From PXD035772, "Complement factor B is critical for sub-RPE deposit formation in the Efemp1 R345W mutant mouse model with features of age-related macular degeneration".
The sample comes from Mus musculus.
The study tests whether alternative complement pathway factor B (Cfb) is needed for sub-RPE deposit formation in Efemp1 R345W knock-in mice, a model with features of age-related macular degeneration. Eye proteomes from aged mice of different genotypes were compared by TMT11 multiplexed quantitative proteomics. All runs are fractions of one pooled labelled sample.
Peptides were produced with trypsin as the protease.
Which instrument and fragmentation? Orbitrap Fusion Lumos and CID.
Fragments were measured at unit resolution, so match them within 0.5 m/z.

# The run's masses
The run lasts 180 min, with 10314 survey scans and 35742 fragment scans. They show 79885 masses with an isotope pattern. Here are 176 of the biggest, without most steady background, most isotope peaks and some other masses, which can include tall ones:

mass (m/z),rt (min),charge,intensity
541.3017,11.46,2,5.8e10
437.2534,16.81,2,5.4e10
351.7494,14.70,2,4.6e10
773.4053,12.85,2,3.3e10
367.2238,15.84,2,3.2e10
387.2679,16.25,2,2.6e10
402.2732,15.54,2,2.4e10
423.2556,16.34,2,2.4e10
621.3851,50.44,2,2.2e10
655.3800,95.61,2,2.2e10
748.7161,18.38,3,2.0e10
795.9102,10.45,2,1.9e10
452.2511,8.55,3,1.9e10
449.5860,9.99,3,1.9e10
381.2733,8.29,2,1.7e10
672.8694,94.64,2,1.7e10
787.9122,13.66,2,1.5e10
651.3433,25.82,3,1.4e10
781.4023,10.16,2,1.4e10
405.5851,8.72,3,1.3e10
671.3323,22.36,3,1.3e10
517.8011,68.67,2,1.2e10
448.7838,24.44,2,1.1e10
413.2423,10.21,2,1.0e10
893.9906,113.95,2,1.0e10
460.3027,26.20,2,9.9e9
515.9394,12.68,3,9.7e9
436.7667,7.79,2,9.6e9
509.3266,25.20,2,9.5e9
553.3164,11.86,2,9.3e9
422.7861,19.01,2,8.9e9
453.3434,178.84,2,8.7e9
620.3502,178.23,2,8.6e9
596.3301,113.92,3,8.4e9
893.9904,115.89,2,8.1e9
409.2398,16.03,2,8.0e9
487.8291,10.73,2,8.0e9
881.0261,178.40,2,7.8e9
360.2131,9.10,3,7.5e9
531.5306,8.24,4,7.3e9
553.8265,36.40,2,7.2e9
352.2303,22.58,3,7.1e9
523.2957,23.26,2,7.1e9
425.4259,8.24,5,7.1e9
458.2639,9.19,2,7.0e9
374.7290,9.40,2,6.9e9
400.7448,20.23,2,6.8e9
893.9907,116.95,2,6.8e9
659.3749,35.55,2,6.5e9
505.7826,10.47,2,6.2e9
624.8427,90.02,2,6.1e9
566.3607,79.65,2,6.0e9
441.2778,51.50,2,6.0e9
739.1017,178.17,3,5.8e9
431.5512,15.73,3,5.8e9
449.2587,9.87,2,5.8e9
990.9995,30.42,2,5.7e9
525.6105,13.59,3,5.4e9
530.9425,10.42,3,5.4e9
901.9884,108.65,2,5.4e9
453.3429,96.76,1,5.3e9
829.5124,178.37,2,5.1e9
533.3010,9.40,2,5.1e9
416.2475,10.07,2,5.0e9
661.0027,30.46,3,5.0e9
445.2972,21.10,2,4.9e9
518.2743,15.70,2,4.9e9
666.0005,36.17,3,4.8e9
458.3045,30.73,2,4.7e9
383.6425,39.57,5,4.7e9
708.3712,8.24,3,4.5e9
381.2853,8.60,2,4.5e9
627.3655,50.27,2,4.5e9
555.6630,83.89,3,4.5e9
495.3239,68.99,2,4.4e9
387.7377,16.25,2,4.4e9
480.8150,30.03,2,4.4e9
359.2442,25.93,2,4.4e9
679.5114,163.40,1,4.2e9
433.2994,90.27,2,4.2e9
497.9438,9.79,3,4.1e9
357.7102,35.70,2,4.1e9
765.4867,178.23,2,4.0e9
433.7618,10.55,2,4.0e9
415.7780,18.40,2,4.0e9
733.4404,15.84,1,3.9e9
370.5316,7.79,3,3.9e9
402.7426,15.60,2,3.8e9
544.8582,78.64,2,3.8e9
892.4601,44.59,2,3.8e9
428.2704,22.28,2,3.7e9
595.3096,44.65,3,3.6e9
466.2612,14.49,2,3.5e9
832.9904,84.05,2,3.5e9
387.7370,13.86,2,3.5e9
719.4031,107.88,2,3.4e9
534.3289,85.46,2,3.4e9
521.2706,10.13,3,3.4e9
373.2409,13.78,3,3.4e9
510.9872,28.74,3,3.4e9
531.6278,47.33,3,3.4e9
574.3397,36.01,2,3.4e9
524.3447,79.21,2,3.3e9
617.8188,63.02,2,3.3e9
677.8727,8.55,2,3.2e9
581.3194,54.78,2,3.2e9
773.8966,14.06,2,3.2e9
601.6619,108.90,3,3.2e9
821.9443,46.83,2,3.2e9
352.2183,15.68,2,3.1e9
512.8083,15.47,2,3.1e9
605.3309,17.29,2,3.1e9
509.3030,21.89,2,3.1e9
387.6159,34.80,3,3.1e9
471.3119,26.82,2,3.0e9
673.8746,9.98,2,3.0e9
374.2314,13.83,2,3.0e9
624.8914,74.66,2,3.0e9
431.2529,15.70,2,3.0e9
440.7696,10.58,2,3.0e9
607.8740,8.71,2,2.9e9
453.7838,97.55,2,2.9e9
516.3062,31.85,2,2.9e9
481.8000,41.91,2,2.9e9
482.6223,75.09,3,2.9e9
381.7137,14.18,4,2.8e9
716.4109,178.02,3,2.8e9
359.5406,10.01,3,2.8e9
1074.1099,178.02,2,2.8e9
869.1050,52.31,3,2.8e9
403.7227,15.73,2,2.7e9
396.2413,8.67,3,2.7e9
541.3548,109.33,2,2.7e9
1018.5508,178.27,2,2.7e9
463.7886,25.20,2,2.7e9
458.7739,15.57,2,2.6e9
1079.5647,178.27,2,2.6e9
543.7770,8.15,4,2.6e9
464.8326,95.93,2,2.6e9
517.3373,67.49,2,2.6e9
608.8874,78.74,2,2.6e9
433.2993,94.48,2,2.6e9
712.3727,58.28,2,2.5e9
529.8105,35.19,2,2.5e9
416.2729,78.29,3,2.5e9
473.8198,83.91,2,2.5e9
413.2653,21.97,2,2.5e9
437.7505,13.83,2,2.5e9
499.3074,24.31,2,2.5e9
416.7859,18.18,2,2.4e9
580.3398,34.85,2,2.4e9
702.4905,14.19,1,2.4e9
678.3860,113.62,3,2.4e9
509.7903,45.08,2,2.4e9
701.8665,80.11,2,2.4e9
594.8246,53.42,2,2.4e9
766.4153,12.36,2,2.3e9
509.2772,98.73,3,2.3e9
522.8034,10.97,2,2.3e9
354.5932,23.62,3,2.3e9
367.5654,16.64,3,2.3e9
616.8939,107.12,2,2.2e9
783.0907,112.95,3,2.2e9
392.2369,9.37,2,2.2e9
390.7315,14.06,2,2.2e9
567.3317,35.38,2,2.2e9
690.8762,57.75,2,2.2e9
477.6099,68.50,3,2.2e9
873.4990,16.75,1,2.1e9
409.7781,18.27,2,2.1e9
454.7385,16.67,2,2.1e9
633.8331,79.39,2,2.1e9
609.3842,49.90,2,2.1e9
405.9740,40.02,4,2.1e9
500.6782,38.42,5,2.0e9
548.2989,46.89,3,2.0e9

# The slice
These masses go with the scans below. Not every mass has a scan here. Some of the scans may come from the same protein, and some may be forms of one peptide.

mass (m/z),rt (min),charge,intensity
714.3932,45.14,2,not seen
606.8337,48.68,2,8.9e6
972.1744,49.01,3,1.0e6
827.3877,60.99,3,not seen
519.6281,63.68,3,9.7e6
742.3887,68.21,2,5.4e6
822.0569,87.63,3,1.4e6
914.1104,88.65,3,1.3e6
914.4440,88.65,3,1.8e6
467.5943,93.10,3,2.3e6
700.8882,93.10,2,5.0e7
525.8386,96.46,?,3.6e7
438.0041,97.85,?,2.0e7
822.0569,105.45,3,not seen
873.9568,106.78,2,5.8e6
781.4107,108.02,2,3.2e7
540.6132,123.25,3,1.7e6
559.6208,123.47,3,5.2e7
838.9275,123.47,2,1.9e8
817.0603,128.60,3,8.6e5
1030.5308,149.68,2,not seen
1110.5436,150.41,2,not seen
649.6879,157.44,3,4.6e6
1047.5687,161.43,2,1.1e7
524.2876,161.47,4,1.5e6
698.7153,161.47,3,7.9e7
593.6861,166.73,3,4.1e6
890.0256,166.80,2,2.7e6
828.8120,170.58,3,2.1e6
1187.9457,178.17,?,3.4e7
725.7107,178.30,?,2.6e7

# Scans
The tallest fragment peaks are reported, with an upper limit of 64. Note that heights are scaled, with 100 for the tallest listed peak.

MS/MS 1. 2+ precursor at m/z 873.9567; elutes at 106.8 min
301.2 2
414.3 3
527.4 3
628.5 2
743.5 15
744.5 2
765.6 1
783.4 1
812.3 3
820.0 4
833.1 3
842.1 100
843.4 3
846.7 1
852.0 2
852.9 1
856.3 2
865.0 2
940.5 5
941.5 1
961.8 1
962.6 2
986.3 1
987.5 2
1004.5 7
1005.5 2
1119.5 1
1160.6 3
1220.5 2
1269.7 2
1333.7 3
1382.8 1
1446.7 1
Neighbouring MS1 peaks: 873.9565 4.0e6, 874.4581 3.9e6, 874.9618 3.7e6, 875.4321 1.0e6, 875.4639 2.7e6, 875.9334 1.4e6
Candidate: [TMT6plex]-AILTDQPM[Oxidation]VC[Carbamidomethyl]TPR
ID confidence: highly likely, 90%
Protein: Retinol dehydrogenase 10 (Rdh10, Q8VCH7)
What each peak is: y8 1004.5 | y11 1333.7 | b1 301.2 | b2 414.3 | b3 527.4 | b4 628.5 | b5 743.5 | a7 940.5 | prec-H2O^2 865.0 | b5 isotope 744.5 | y8 isotope 1005.5

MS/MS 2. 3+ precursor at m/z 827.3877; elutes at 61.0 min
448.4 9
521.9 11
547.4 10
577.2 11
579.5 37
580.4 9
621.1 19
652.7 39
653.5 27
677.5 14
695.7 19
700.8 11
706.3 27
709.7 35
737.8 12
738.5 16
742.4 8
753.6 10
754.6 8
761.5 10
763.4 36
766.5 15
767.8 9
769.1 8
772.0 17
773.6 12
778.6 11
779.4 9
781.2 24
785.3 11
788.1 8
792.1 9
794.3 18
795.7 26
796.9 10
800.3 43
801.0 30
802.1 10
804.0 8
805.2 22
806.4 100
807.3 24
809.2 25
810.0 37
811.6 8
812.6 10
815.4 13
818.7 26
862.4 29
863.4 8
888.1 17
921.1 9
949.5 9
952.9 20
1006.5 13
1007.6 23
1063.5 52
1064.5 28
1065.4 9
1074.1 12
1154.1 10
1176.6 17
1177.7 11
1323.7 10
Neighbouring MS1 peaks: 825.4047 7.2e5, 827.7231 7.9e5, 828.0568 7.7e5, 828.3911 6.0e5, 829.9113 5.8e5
Candidate: [TMT6plex]-TAIHTAAM[Oxidation]DM[Oxidation]LGGSGVENQC[Carbamidomethyl]R
ID confidence: almost certain, 99%
Protein: Hydroxysteroid dehydrogenase-like protein 2 (Hsdl2, Q2TPA8)
What each peak is: y4 577.2 | y5 706.3 | y7 862.4 | y8 949.5 | y9 1006.5 | y10 1063.5 | y11 1176.6 | y12 1323.7 | b5 753.6 | b7^2 448.4 | b8^2 521.9 | b9^2 579.5 | b10^2 652.7 | b11^2 709.7 | b12^2 737.8 | b13^2 766.5 | b14^2 810.0 | b16^2 888.1 | b14-H2O^2 801.0 | y7 isotope 863.4 | y10 isotope 1064.5 | y11 isotope 1177.7

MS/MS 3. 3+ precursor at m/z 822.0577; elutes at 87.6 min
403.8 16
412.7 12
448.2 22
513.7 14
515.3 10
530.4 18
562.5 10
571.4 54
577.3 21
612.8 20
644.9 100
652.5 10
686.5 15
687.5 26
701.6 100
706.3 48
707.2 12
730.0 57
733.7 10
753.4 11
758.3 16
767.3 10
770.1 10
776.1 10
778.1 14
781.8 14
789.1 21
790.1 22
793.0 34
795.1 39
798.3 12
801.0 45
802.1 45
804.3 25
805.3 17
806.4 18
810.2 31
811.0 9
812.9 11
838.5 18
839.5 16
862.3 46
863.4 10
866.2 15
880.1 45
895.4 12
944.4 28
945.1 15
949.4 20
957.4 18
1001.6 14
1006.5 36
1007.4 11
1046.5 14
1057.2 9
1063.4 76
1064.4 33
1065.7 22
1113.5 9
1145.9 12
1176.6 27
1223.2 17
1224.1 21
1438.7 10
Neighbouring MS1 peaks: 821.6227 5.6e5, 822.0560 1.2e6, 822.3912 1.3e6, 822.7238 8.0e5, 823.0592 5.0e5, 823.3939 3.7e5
Relative to scan 2, the neutral mass is about 15.99 Da lighter. Recurring here: that scan's b7^2, y4, y5, y7, y8, y9, y10 and y11. Shifted by that mass, divided by the ion's charge: that scan's b8^2 to 513.7, b9^2 to 571.4, b10^2 to 644.9, b11^2 to 701.6, b12^2 to 730.0.
Candidate: [TMT6plex]-TAIHTAAMDM[Oxidation]LGGSGVENQC[Carbamidomethyl]R
ID confidence: almost certain, 99%
Protein: Hydroxysteroid dehydrogenase-like protein 2 (Hsdl2, Q2TPA8)
What each peak is: y4 577.3 | y5 706.3 | y6 805.3 | y7 862.3 | y8 949.4 | y9 1006.5 | y10 1063.4 | y11 1176.6 | y13 1438.7 | b3 515.3 | b4 652.5 | b5 753.4 | b6^2 412.7 | b7 895.4 | b7^2 448.2 | b8^2 513.7 | b9^2 571.4 | b10^2 644.9 | b11^2 701.6 | b12^2 730.0 | b13^2 758.3 | b16^2 880.1 | b17^2 944.4 | b18^2 1001.6 | b20^2 1145.9 | y10-NH3 1046.5 | b6-H2O 806.4 | b14-H2O^2 793.0 | y5 isotope 707.2 | y7 isotope 863.4 | y9 isotope 1007.4 | y10 isotope 1064.4

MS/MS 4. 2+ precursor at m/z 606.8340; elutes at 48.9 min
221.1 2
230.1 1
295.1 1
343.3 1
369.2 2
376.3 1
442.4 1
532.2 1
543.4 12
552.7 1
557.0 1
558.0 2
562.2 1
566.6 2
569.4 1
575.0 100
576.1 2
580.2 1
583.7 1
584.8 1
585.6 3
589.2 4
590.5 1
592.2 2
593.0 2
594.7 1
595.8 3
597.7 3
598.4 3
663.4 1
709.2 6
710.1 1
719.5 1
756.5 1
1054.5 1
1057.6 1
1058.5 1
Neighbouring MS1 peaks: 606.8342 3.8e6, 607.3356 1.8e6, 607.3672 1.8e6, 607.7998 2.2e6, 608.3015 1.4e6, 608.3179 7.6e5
Candidate: [TMT6plex]-YQVVATM[Oxidation]R
ID confidence: highly likely, 85%
Runners-up: other (less likely, 15%)
Protein: Retinol dehydrogenase (Rdh8, D3Z6W3)
What each peak is: prec-H2O^2 597.7

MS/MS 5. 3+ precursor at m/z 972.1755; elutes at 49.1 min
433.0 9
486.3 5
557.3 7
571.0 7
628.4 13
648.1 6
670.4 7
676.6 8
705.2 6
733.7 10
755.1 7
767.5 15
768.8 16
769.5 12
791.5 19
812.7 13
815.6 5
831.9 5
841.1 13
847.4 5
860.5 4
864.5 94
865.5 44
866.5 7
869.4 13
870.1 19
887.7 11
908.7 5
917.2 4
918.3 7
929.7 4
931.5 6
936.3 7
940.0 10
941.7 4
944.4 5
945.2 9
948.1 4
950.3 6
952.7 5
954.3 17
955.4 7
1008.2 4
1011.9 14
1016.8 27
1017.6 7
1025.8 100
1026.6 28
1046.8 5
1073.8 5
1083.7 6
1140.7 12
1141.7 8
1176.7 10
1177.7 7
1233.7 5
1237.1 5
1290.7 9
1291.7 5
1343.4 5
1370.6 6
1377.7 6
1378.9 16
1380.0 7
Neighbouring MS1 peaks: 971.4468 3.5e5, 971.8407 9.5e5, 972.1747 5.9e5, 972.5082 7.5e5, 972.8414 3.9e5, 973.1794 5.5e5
Candidate: [TMT6plex]-MTEGTLAADEVRVPLGASPSAPAAPVR and a sodium ion in place of a proton (+21.982 Da), position not fixed by the fragments
ID confidence: about even, 40%
Runners-up: other (about even, 60%)
Protein: Voltage-dependent T-type calcium channel subunit alpha-1H (Cacna1h, O88427), if the peptide is right
What each peak is: y10 952.7 | y14 1290.7 | y18^2 887.7 | y19^2 945.2 | b4 670.4 | b18^2 1025.8 | b23^2 1237.1 | y13-NH3 1176.7 | b13^2 or y25-H2O^3 812.7 | y13-NH3 isotope 1177.7 | y14 isotope 1291.7

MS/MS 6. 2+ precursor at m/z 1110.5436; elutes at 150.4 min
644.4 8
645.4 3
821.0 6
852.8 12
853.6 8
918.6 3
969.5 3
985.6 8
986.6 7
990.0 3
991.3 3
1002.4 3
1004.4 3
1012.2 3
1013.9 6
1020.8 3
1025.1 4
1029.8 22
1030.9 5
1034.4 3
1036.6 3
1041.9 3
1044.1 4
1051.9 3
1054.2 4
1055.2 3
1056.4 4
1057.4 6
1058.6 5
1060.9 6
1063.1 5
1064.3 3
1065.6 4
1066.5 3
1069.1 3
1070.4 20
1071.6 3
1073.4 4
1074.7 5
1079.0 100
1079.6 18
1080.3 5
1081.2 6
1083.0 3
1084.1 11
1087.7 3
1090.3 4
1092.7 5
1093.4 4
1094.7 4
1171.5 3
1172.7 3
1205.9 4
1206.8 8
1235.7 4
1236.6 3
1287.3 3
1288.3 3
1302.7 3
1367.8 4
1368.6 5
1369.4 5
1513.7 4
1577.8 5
Candidate: [TMT6plex]-C[Carbamidomethyl]AAEEQGM[Oxidation]LPEDLSGVIR
ID confidence: less likely, 30%
Runners-up: other (more likely than not, 70%)
Protein: Guanine nucleotide-binding protein G(i) subunit alpha-2 (Gnai2, P08752), if the peptide is right
What each peak is: y6 644.4 | y9 985.6 | y12 1302.7 | b6 918.6 | b9 1235.7 | y6 isotope 645.4 | b9 isotope 1236.6

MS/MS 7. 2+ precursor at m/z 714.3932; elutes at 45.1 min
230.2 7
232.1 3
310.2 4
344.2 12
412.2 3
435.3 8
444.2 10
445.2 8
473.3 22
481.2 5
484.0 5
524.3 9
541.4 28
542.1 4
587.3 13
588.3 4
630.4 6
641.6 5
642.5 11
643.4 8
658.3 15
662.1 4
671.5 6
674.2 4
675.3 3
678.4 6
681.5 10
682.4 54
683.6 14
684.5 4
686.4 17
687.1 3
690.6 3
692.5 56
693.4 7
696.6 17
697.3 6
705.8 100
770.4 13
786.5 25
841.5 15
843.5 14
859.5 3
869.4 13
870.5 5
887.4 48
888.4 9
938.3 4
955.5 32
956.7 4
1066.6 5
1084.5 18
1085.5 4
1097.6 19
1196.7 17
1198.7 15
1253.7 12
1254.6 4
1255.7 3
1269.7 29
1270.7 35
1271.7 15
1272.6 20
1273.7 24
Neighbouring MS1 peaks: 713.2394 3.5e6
Candidate: [TMT6plex]-NENAQTPLVGR
ID confidence: almost certain, 99%
Protein: Lysophosphatidylcholine acyltransferase 2 (Lpcat2, Q8BYI6)
What each peak is: y2 232.1 | y4 444.2 | y5 541.4 | y6 642.5 | y7 770.4 | y8 841.5 | y9 955.5 | y10 1084.5 | b1 344.2 | b2 473.3 | b3 587.3 | b4 658.3 | b5 786.5 | b6 887.4 | b8 1097.6 | b9 1196.7 | b10 1253.7 | y5-NH3 524.3 | y8-H2O^2 412.2 | y10-H2O 1066.6 | b6-H2O 869.4 | a4 630.4 | a6 859.5 | prec-H2O^2 705.8 | b3 isotope 588.3 | b6 isotope 888.4 | y9 isotope 956.7 | y10 isotope 1085.5 | b10 isotope 1254.6

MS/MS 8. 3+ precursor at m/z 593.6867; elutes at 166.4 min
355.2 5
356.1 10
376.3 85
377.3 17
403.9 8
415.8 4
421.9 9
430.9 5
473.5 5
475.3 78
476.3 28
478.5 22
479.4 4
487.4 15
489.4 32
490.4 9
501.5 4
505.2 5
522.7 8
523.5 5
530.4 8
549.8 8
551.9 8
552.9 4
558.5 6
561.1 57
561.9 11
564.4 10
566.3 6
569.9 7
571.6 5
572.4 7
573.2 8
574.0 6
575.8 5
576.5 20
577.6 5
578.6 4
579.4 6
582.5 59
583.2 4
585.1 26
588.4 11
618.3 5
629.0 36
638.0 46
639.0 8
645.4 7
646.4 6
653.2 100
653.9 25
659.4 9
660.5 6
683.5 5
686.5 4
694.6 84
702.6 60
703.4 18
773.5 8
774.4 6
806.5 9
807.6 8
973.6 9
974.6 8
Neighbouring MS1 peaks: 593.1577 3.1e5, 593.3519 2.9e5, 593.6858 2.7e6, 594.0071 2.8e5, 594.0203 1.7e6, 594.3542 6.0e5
Candidate: [TMT6plex]-SNTIQSIM[Oxidation]AIVK[TMT6plex]
ID confidence: almost certain, 99%
Protein: Guanine nucleotide-binding protein G(i) subunit alpha-2 (Gnai2, P08752)
What each peak is: y1 376.3 | y2 475.3 | y3 588.4 | y4 659.4 | y5 806.5 | b4 645.4 | b5 773.5 | b6^2 430.9 | b7 973.6 | b7^2 487.4 | b8^2 561.1 | b10^2 653.2 | b11^2 702.6 | b6-H2O^2 421.9 | b7-H2O^2 478.5 | b8-H2O^2 551.9 | y1 isotope 377.3 | y2 isotope 476.3

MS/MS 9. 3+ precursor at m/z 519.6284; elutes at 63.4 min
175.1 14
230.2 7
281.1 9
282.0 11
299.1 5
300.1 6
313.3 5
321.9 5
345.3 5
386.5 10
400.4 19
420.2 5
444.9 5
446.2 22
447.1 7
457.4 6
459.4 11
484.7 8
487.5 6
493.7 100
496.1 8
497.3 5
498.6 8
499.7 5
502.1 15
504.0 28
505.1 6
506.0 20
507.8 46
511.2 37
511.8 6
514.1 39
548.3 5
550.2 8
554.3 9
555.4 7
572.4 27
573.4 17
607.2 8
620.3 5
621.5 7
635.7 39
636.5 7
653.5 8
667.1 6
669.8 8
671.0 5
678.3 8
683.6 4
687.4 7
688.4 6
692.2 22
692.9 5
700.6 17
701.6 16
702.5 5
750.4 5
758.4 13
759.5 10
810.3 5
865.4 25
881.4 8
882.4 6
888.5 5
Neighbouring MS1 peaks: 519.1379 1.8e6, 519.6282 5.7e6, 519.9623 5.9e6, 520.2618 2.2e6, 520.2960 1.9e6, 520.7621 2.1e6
Candidate: [TMT6plex]-RQGVEADINGLR
ID confidence: almost certain, 99%
Protein: Keratin, type I cytoskeletal 15 (Krt15, Q61414) (or a close relative)
What each peak is: y1 175.1 | y3 345.3 | y4 459.4 | y5 572.4 | y6 687.4 | y7 758.4 | b1 386.5 | b5^2 400.4 | b9^2 607.2 | b10^2 635.7 | b11^2 692.2 | y9^2 or b7^2 493.7 | b3-NH3 or y5-H2O 554.3

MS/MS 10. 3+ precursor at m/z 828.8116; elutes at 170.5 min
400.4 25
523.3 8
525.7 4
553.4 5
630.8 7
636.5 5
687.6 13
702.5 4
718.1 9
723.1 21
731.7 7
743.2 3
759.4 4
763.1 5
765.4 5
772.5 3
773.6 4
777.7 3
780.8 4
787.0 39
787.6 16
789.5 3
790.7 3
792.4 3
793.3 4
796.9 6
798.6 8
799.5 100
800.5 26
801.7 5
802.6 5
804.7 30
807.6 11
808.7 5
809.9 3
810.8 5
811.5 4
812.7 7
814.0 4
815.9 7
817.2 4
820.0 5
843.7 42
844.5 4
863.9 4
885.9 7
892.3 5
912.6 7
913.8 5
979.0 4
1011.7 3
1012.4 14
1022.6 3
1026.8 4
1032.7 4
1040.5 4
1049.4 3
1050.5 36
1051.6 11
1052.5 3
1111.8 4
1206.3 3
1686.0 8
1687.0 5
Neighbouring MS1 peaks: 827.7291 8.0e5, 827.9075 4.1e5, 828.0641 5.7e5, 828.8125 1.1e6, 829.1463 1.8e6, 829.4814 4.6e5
Candidate: [TMT6plex]-HSVPDEGVPLLAQLPPTAGK[TMT6plex]
ID confidence: almost certain, 99%
Protein: Tuftelin-interacting protein 11 (Tfip11, Q9ERA6)
What each peak is: y5 702.5 | y6 799.5 | y6^2 400.4 | y7 912.6 | y9 1111.8 | y12^2 718.1 | b3 553.4 | b5 765.4 | b8 1050.5 | b10^2 630.8 | b11^2 687.6 | b12^2 723.1 | b13^2 787.0 | b14 1686.0 | b14^2 843.7 | b15^2 892.3 | b18^2 1026.8 | y6 isotope 800.5 | y7 isotope 913.8 | b8 isotope 1051.6 | b14 isotope 1687.0

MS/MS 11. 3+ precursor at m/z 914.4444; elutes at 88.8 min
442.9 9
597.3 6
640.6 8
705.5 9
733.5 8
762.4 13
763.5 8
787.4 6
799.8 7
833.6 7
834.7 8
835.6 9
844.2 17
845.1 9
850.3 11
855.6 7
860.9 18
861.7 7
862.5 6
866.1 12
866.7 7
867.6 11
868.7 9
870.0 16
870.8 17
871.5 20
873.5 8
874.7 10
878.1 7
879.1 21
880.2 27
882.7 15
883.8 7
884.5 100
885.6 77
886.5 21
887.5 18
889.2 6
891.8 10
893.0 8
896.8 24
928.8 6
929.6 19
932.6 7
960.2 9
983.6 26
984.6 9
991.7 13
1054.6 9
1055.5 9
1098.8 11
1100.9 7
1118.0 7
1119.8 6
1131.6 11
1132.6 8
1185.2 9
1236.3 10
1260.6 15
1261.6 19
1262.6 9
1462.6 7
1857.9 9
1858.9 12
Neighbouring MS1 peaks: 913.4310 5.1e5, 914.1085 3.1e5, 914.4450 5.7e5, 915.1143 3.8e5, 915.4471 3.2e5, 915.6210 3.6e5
Candidate: [TMT6plex]-VDC[Carbamidomethyl]TGPGSGAEGSGPGAAVPGGSGVGTPR at M+1
ID confidence: highly likely, 90%
Protein: TATA-box binding protein associated factor 4 (Taf4, E9QAP7)
What each peak is: y9 787.4 | y10 884.5 | y10^2 442.9 | y11 983.6 | y12 1054.6 | y15^2 640.6 | b4 705.5 | b5 762.4 | b10 1131.6 | b11 1260.6 | b17^2 844.2 | y10-NH3 867.6 | y23-H2O^2 932.6 | b5 isotope 763.5 | y11 isotope 984.6 | b10 isotope 1132.6

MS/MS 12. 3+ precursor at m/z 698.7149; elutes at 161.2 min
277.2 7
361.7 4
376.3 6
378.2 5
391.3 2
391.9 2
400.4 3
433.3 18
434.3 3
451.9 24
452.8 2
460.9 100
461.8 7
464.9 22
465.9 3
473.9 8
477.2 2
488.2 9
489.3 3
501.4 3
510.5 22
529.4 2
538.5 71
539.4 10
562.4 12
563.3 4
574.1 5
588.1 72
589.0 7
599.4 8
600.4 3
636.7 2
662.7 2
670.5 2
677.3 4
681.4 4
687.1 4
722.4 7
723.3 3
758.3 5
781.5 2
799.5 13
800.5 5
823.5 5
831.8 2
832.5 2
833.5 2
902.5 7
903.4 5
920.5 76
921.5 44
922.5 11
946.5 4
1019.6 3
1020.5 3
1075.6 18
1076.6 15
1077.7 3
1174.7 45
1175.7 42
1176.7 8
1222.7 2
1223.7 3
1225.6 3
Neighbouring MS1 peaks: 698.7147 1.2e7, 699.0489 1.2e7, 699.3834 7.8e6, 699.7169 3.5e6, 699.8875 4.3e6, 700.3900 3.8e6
Candidate: [TMT6plex]-LQQVTFEVPTC[Carbamidomethyl]EGK[TMT6plex]
ID confidence: almost certain, 99%
Protein: Isoform 2 of Synaptoporin (Synpr, Q8BGN8-2) (or a close relative)
What each peak is: y1 376.3 | y2 433.3 | y3 562.4 | y4 722.4 | y4^2 361.7 | y5 823.5 | y6 920.5 | y6^2 460.9 | y7 1019.6 | y7^2 510.5 | b3 599.4 | b5 799.5 | b6 946.5 | b6^2 473.9 | b7 1075.6 | b7^2 538.5 | b8 1174.7 | b8^2 588.1 | b10^2 687.1 | y6-H2O 902.5 | b5-H2O 781.5 | a4 670.5 | y2 isotope 434.3 | y3 isotope 563.3 | b3 isotope 600.4 | y4 isotope 723.3 | b5 isotope 800.5 | y6 isotope 921.5 | b7 isotope 1076.6

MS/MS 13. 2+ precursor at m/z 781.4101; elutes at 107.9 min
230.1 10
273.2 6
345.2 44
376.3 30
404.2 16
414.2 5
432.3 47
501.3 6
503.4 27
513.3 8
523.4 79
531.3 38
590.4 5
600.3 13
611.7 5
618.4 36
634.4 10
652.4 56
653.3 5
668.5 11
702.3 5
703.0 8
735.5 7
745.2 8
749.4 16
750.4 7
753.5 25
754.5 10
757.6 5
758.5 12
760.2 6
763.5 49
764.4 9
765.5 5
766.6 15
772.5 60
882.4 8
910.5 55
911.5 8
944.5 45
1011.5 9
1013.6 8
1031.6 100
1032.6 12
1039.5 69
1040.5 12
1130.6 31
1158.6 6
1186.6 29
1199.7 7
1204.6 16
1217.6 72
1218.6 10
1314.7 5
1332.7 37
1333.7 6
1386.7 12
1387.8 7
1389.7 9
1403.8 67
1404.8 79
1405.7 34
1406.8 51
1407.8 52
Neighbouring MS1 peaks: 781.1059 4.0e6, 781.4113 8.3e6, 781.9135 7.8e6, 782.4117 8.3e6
Candidate: [TMT6plex]-DSVSYEEFK[TMT6plex]
ID confidence: almost certain, 99%
Protein: Lysophosphatidylcholine acyltransferase 2 (Lpcat2, Q8BYI6)
What each peak is: y1 376.3 | y2 523.4 | y3 652.4 | y5 944.5 | y6 1031.6 | y7 1130.6 | y8 1217.6 | b1 345.2 | b2 432.3 | b3 531.3 | b4 618.4 | b6 910.5 | b7 1039.5 | b8 1186.6 | y3-H2O 634.4 | y6-H2O 1013.6 | y8-H2O 1199.7 | b2-H2O 414.2 | b3-H2O 513.3 | b4-H2O 600.3 | a2 404.2 | a3 503.4 | a4 590.4 | a6 882.4 | a7 1011.5 | a8 1158.6 | prec-H2O^2 772.5 | y3 isotope 653.3 | b6 isotope 911.5 | y6 isotope 1032.6 | b7 isotope 1040.5 | y8 isotope 1218.6

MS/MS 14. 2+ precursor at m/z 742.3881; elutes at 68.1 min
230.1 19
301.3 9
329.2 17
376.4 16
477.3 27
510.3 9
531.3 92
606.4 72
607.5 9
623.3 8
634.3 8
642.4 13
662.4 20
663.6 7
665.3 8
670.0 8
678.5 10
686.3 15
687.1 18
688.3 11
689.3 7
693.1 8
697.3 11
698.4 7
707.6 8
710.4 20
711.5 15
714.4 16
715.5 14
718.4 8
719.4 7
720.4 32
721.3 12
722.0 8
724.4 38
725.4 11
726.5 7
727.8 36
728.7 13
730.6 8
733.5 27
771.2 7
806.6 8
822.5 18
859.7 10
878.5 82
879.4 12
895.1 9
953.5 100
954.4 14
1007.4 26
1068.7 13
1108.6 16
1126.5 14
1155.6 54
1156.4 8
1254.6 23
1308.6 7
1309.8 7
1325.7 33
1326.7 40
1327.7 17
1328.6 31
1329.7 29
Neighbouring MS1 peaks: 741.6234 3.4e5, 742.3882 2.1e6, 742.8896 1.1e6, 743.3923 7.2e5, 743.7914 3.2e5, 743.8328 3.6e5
Candidate: [TMT6plex]-VSDMTDETK[TMT6plex]
ID confidence: almost certain, 99%
Protein: Cardiomyopathy-associated protein 5 (Cmya5, E9QLJ0)
What each peak is: y1 376.4 | y2 477.3 | y3 606.4 | y5 822.5 | y6 953.5 | y7 1068.7 | y8 1155.6 | b1 329.2 | b3 531.3 | b4 662.4 | b6 878.5 | b7 1007.4 | b8 1108.6 | a1 301.3 | a4 634.3 | prec-H2O^2 733.5 | y3 isotope 607.5 | b6 isotope 879.4 | y6 isotope 954.4 | y8 isotope 1156.4

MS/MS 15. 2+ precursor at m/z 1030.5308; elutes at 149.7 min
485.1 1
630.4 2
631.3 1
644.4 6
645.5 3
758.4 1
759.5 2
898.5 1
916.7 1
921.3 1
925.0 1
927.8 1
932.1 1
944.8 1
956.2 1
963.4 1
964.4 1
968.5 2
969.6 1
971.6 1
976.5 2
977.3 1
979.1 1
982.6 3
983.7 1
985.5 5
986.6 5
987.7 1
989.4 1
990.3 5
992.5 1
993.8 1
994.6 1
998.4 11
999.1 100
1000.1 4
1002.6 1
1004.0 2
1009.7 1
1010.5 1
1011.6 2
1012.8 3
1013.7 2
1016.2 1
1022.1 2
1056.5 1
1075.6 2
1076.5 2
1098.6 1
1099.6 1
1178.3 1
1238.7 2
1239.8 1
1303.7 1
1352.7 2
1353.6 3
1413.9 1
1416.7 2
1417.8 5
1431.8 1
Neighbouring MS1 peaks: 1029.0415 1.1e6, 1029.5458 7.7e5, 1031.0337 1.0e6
Candidate: [TMT6plex]-AAEEQGM[Oxidation]LPEDLSGVIR
ID confidence: more likely than not, 80%
Runners-up: other (less likely, 20%)
Protein: Guanine nucleotide-binding protein G(i) subunit alpha-2 (Gnai2, P08752), if the peptide is right
What each peak is: y6 644.4 | y9 985.5 | b4 630.4 | b11 1416.7 | y9-NH3 968.5 | b4 isotope 631.3 | y9-NH3 isotope 969.6

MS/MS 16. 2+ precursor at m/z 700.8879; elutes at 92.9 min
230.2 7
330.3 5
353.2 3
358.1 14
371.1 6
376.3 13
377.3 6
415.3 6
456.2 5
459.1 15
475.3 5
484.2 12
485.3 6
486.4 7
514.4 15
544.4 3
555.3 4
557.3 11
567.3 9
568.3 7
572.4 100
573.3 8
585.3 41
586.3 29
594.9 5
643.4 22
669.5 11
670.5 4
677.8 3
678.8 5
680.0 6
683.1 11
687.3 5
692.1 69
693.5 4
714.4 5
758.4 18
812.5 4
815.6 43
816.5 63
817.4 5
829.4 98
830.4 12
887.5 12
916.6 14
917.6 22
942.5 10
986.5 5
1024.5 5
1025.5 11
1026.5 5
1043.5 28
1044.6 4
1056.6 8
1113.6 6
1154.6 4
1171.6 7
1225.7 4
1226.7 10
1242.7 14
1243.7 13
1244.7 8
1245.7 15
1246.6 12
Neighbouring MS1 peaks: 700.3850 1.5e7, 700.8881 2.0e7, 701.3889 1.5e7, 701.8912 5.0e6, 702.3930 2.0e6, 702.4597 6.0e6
Against scan 9, this peptide measures about 156.10 Da lighter. Recurring here: that scan's y4, y5, y6 and y7.
Candidate: [TMT6plex]-QGVEADINGLR
ID confidence: almost certain, 99%
Protein: Keratin, type I cytoskeletal 15 (Krt15, Q61414) (or a close relative)
What each peak is: y4 459.1 | y5 572.4 | y6 687.3 | y7 758.4 | y8 887.5 | y9 986.5 | y10 1043.5 | b1 358.1 | b2 415.3 | b3 514.4 | b4 643.4 | b5 714.4 | b6 829.4 | b7 942.5 | b8 1056.6 | b9 1113.6 | b10 1226.7 | y5-NH3 555.3 | y6-H2O 669.5 | y10-H2O 1025.5 | b6-NH3 812.5 | a1 330.3 | a3 486.4 | prec-H2O^2 692.1 | y5 isotope 573.3 | y6-H2O isotope 670.5 | b6 isotope 830.4 | y10 isotope 1044.6

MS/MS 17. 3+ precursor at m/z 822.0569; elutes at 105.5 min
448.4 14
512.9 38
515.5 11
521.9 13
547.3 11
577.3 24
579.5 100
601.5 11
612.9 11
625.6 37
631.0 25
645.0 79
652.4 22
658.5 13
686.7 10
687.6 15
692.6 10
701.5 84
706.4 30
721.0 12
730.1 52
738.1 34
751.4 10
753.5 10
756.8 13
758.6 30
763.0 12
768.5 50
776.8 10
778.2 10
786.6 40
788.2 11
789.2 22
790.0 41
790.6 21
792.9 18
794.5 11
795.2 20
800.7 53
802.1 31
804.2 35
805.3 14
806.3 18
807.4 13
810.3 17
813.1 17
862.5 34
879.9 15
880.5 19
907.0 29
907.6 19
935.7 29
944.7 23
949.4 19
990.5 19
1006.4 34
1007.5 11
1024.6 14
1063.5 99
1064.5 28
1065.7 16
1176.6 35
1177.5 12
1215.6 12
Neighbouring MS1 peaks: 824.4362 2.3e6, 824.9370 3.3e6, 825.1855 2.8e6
The same precursor as scan 3, but 18 min later. A modification may sit on another residue here, which would move the fragments between the two sites. Shared peaks include that scan's b17^2, y4, y5, y7, y8, y9, y10 and y11.
Candidate: [TMT6plex]-TAIHTAAM[Oxidation]DMLGGSGVENQC[Carbamidomethyl]R
ID confidence: almost certain, 98%
Protein: Hydroxysteroid dehydrogenase-like protein 2 (Hsdl2, Q2TPA8)
What each peak is: y4 577.3 | y5 706.4 | y7 862.5 | y8 949.4 | y9 1006.4 | y10 1063.5 | y11 1176.6 | y17^2 907.0 | b3 515.5 | b4 652.4 | b5 753.5 | b7^2 448.4 | b8^2 521.9 | b9^2 579.5 | b10^2 645.0 | b11^2 701.5 | b12^2 730.1 | b13^2 758.6 | b14^2 802.1 | b16^2 879.9 | b17^2 944.7 | b8-H2O 1024.6 | b11-H2O^2 692.6 | b12-H2O^2 721.0 | b17-H2O^2 935.7 | y9 isotope 1007.5 | y10 isotope 1064.5 | y11 isotope 1177.5

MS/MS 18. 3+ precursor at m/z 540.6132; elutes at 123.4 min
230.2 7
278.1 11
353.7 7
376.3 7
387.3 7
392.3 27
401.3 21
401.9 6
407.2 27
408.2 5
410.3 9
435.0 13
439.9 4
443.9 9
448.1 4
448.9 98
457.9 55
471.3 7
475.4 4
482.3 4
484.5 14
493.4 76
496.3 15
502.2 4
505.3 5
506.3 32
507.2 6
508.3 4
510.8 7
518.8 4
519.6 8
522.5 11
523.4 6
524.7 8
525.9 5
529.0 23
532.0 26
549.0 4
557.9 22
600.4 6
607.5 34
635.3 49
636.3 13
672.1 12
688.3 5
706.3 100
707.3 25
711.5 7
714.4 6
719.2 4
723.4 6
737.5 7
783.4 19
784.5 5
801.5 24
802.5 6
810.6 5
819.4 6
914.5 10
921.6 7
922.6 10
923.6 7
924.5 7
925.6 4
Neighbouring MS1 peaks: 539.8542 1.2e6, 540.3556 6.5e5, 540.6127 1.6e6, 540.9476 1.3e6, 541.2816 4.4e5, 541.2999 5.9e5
Candidate: [TMT6plex]-AGLENSLAEVECR
ID confidence: almost certain, 99%
Protein: Keratin, type I cytoskeletal 15 (Krt15, Q61414) (or a close relative)
What each peak is: y2 278.1 | y3 407.2 | y4 506.3 | y5 635.3 | y6 706.3 | y6^2 353.7 | y7 819.4 | y7^2 410.3 | y9^2 510.8 | b3 471.3 | b4 600.4 | b5 714.4 | b6 801.5 | b7 914.5 | b7^2 457.9 | b8^2 493.4 | b9^2 557.9 | b10^2 607.5 | b11^2 672.1 | b12^2 723.4 | b6-H2O 783.4 | b6-H2O^2 392.3 | b7-H2O^2 448.9 | b8-H2O^2 484.5 | b6^2 or y7-H2O^2 401.3 | y3 isotope 408.2 | y4 isotope 507.2 | y5 isotope 636.3 | y6 isotope 707.3 | b6 isotope 802.5

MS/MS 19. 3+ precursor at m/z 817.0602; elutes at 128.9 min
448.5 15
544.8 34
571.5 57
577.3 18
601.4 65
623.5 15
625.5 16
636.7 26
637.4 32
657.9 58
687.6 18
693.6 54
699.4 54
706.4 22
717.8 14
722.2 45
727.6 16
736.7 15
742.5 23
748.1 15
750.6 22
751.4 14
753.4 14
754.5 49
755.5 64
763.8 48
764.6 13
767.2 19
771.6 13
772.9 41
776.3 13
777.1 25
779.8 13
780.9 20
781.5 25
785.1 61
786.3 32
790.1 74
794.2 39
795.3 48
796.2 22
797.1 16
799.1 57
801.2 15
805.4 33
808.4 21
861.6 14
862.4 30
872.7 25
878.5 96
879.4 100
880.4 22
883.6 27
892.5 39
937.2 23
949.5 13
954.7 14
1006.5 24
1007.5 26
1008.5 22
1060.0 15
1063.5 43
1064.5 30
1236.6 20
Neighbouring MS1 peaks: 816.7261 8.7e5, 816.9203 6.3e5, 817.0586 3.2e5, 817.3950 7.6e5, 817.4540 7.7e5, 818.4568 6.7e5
Candidate: [TMT6plex]-TAIHTAAMDMLGGSGVENQC[Carbamidomethyl]R at M+1
ID confidence: almost certain, 99%
Protein: Hydroxysteroid dehydrogenase-like protein 2 (Hsdl2, Q2TPA8)
What each peak is: y4 577.3 | y5 706.4 | y6 805.4 | y7 862.4 | y8 949.5 | y9 1006.5 | y10 1063.5 | b5 753.4 | b7^2 448.5 | b9^2 571.5 | b10^2 636.7 | b11^2 693.6 | b12^2 722.2 | b13^2 750.6 | b14^2 794.2 | y10 isotope 1064.5

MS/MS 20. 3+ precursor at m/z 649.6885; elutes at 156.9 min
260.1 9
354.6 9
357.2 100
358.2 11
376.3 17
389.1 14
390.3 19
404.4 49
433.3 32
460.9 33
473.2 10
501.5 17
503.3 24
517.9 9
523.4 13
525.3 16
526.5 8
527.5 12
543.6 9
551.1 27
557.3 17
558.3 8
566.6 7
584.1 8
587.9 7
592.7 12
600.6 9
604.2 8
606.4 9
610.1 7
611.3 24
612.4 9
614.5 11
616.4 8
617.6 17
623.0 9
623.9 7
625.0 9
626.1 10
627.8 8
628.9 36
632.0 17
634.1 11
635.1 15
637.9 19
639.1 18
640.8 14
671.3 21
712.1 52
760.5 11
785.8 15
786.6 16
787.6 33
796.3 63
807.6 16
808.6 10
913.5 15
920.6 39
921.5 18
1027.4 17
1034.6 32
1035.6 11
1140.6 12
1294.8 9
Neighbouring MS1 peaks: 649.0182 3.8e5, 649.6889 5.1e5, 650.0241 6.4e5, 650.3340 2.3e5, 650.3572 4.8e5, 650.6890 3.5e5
Candidate: [TMT6plex]-AVPNPVINPYQPAPPSG
ID confidence: almost certain, 99%
Protein: Polyadenylate-binding protein 1 (Pabpc1, P29341)
What each peak is: y3 260.1 | y4 357.2 | y6 525.3 | y9 913.5 | y10 1027.4 | y11 1140.6 | b4 611.3 | b6 807.6 | b6^2 404.4 | b7 920.6 | b7^2 460.9 | b8 1034.6 | b8^2 517.9 | b9^2 566.6 | b10 1294.8 | b11^2 712.1 | b12^2 760.5 | b13^2 796.3 | b9-H2O^2 557.3 | y4 isotope 358.2 | b4 isotope 612.4 | b6 isotope 808.6 | b7 isotope 921.5 | b8 isotope 1035.6

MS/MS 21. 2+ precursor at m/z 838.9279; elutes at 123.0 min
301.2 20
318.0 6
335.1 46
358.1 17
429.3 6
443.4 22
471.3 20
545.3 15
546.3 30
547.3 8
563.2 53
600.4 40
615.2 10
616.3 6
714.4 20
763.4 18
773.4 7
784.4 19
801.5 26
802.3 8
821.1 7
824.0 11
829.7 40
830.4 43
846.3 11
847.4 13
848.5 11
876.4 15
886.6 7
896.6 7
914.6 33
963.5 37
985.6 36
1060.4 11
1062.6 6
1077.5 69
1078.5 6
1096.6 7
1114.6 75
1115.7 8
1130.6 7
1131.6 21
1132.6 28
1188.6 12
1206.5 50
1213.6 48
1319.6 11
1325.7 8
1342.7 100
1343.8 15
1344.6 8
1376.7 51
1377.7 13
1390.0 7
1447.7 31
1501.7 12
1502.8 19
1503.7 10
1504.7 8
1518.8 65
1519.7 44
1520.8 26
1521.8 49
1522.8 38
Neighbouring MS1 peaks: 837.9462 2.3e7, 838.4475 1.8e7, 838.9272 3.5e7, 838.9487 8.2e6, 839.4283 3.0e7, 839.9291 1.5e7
Against scan 18, this peptide measures about 57.02 Da heavier. Recurring here: that scan's b3, b4, b5, b6 and b7. Shifted by that mass: scan 18's y2 to 335.1, y4 to 563.2, y6 to 763.4, y7 to 876.4.
Candidate: [TMT6plex]-AGLENSLAEVEC[Carbamidomethyl]R
ID confidence: almost certain, 99%
Protein: Keratin, type I cytoskeletal 15 (Krt15, Q61414) (or a close relative)
What each peak is: y2 335.1 | y4 563.2 | y6 763.4 | y7 876.4 | y8 963.5 | y9 1077.5 | y10 1206.5 | y11 1319.6 | y12 1376.7 | b1 301.2 | b2 358.1 | b3 471.3 | b4 600.4 | b5 714.4 | b6 801.5 | b7 914.6 | b8 985.6 | b9 1114.6 | b10 1213.6 | b11 1342.7 | b12 1502.8 | y2-NH3 318.0 | y4-H2O 545.3 | y9-NH3 1060.4 | y10-H2O 1188.6 | b6-NH3 784.4 | b7-H2O 896.6 | b9-H2O 1096.6 | b11-NH3 1325.7 | a3 443.4 | a6 773.4 | a7 886.6 | prec-H2O^2 829.7 | b6 isotope 802.3 | y9 isotope 1078.5 | b9 isotope 1115.7 | b11 isotope 1343.8 | y12 isotope 1377.7 | b12 isotope 1503.7

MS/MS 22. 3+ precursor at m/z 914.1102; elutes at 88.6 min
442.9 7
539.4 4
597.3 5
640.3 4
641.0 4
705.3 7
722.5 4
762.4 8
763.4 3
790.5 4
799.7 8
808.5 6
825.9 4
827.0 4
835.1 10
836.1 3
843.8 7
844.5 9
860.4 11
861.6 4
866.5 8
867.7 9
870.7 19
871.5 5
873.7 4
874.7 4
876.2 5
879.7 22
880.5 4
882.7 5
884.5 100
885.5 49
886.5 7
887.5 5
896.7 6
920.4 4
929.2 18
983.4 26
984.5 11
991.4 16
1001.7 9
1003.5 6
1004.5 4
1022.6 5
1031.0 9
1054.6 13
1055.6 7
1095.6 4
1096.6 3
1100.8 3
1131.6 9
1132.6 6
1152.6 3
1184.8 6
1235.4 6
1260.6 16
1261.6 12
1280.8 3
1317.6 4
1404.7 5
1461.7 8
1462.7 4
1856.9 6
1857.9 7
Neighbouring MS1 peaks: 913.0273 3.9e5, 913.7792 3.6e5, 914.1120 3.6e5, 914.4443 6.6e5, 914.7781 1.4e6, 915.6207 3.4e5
Candidate: [TMT6plex]-VDC[Carbamidomethyl]TGPGSGAEGSGPGAAVPGGSGVGTPR
ID confidence: highly likely, 90%
Protein: TATA-box binding protein associated factor 4 (Taf4, E9QAP7)
What each peak is: y10 884.5 | y10^2 442.9 | y11 983.4 | y12 1054.6 | y15^2 640.3 | b4 705.3 | b5 762.4 | b8 1003.5 | b10 1131.6 | b11 1260.6 | b12 1317.6 | b13 1404.7 | b14 1461.7 | b16^2 808.5 | b17^2 843.8 | b18^2 879.7 | b19 1856.9 | b19^2 929.2 | b26^2 1184.8 | y10-H2O 866.5 | y21-H2O^2 860.4 | b14-H2O^2 722.5 | b16-H2O^2 799.7 | b17-H2O^2 835.1 | b18-H2O^2 870.7 | b5 isotope 763.4 | y10 isotope 885.5 | y11 isotope 984.5 | b8 isotope 1004.5 | y12 isotope 1055.6 | b10 isotope 1132.6 | b11 isotope 1261.6 | b14 isotope 1462.7 | b19 isotope 1857.9

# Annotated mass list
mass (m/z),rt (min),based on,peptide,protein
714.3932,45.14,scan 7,[TMT6plex]-NENAQTPLVGR,Lpcat2
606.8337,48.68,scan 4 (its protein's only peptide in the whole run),[TMT6plex]-YQVVATM[Oxidation]R,Rdh8 (rests on one peptide)
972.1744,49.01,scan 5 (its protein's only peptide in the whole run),"[TMT6plex]-MTEGTLAADEVRVPLGASPSAPAAPVR and a sodium ion in place of a proton (+21.982 Da), position not fixed by the fragments (only a guess)","Cacna1h, if the peptide is right (rests on one peptide)"
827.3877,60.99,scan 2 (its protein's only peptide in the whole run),[TMT6plex]-TAIHTAAM[Oxidation]DM[Oxidation]LGGSGVENQC[Carbamidomethyl]R,Hsdl2 (rests on one peptide)
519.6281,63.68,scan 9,[TMT6plex]-RQGVEADINGLR,Krt15 (or a close relative)
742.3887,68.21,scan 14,[TMT6plex]-VSDMTDETK[TMT6plex],Cmya5
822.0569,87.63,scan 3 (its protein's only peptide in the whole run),[TMT6plex]-TAIHTAAMDM[Oxidation]LGGSGVENQC[Carbamidomethyl]R,Hsdl2 (rests on one peptide)
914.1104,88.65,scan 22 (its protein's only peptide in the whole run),[TMT6plex]-VDC[Carbamidomethyl]TGPGSGAEGSGPGAAVPGGSGVGTPR,Taf4 (rests on one peptide)
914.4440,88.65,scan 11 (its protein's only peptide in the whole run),[TMT6plex]-VDC[Carbamidomethyl]TGPGSGAEGSGPGAAVPGGSGVGTPR at M+1,Taf4 (rests on one peptide)
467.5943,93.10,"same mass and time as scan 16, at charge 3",[TMT6plex]-QGVEADINGLR,Krt15 (or a close relative)
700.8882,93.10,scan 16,[TMT6plex]-QGVEADINGLR,Krt15 (or a close relative)
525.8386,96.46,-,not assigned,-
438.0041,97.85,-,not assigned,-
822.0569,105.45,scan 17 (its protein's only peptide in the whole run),[TMT6plex]-TAIHTAAM[Oxidation]DMLGGSGVENQC[Carbamidomethyl]R,Hsdl2 (rests on one peptide)
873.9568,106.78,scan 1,[TMT6plex]-AILTDQPM[Oxidation]VC[Carbamidomethyl]TPR,Rdh10
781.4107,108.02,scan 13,[TMT6plex]-DSVSYEEFK[TMT6plex],Lpcat2
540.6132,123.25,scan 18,[TMT6plex]-AGLENSLAEVECR,Krt15 (or a close relative)
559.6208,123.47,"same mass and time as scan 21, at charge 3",[TMT6plex]-AGLENSLAEVEC[Carbamidomethyl]R,Krt15 (or a close relative)
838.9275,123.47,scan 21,[TMT6plex]-AGLENSLAEVEC[Carbamidomethyl]R,Krt15 (or a close relative)
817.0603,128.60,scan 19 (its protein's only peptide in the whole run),[TMT6plex]-TAIHTAAMDMLGGSGVENQC[Carbamidomethyl]R at M+1,Hsdl2 (rests on one peptide)
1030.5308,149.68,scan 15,[TMT6plex]-AAEEQGM[Oxidation]LPEDLSGVIR (uncertain),"Gnai2, if the peptide is right"
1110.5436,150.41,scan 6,[TMT6plex]-C[Carbamidomethyl]AAEEQGM[Oxidation]LPEDLSGVIR (only a guess),"Gnai2, if the peptide is right"
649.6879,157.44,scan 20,[TMT6plex]-AVPNPVINPYQPAPPSG,Pabpc1
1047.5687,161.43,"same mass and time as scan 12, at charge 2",[TMT6plex]-LQQVTFEVPTC[Carbamidomethyl]EGK[TMT6plex],Synpr (or a close relative)
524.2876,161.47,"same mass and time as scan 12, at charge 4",[TMT6plex]-LQQVTFEVPTC[Carbamidomethyl]EGK[TMT6plex],Synpr (or a close relative)
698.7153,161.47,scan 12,[TMT6plex]-LQQVTFEVPTC[Carbamidomethyl]EGK[TMT6plex],Synpr (or a close relative)
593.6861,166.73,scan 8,[TMT6plex]-SNTIQSIM[Oxidation]AIVK[TMT6plex],Gnai2
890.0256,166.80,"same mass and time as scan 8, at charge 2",[TMT6plex]-SNTIQSIM[Oxidation]AIVK[TMT6plex],Gnai2
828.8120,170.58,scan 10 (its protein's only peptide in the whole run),[TMT6plex]-HSVPDEGVPLLAQLPPTAGK[TMT6plex],Tfip11 (rests on one peptide)
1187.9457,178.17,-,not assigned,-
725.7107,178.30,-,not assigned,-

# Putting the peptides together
- Scans 7 and 13: 2 peptides of Lysophosphatidylcholine acyltransferase 2 (Lpcat2, Q8BYI6). These scans cover residues 167-177 and 479-487 of its 544 residues.
- Scans 9, 16, 18 and 21: 3 peptides of Keratin, type I cytoskeletal 15 (Krt15, Q61414). These scans cover residues 195-206 and 337-349 of its 452 residues.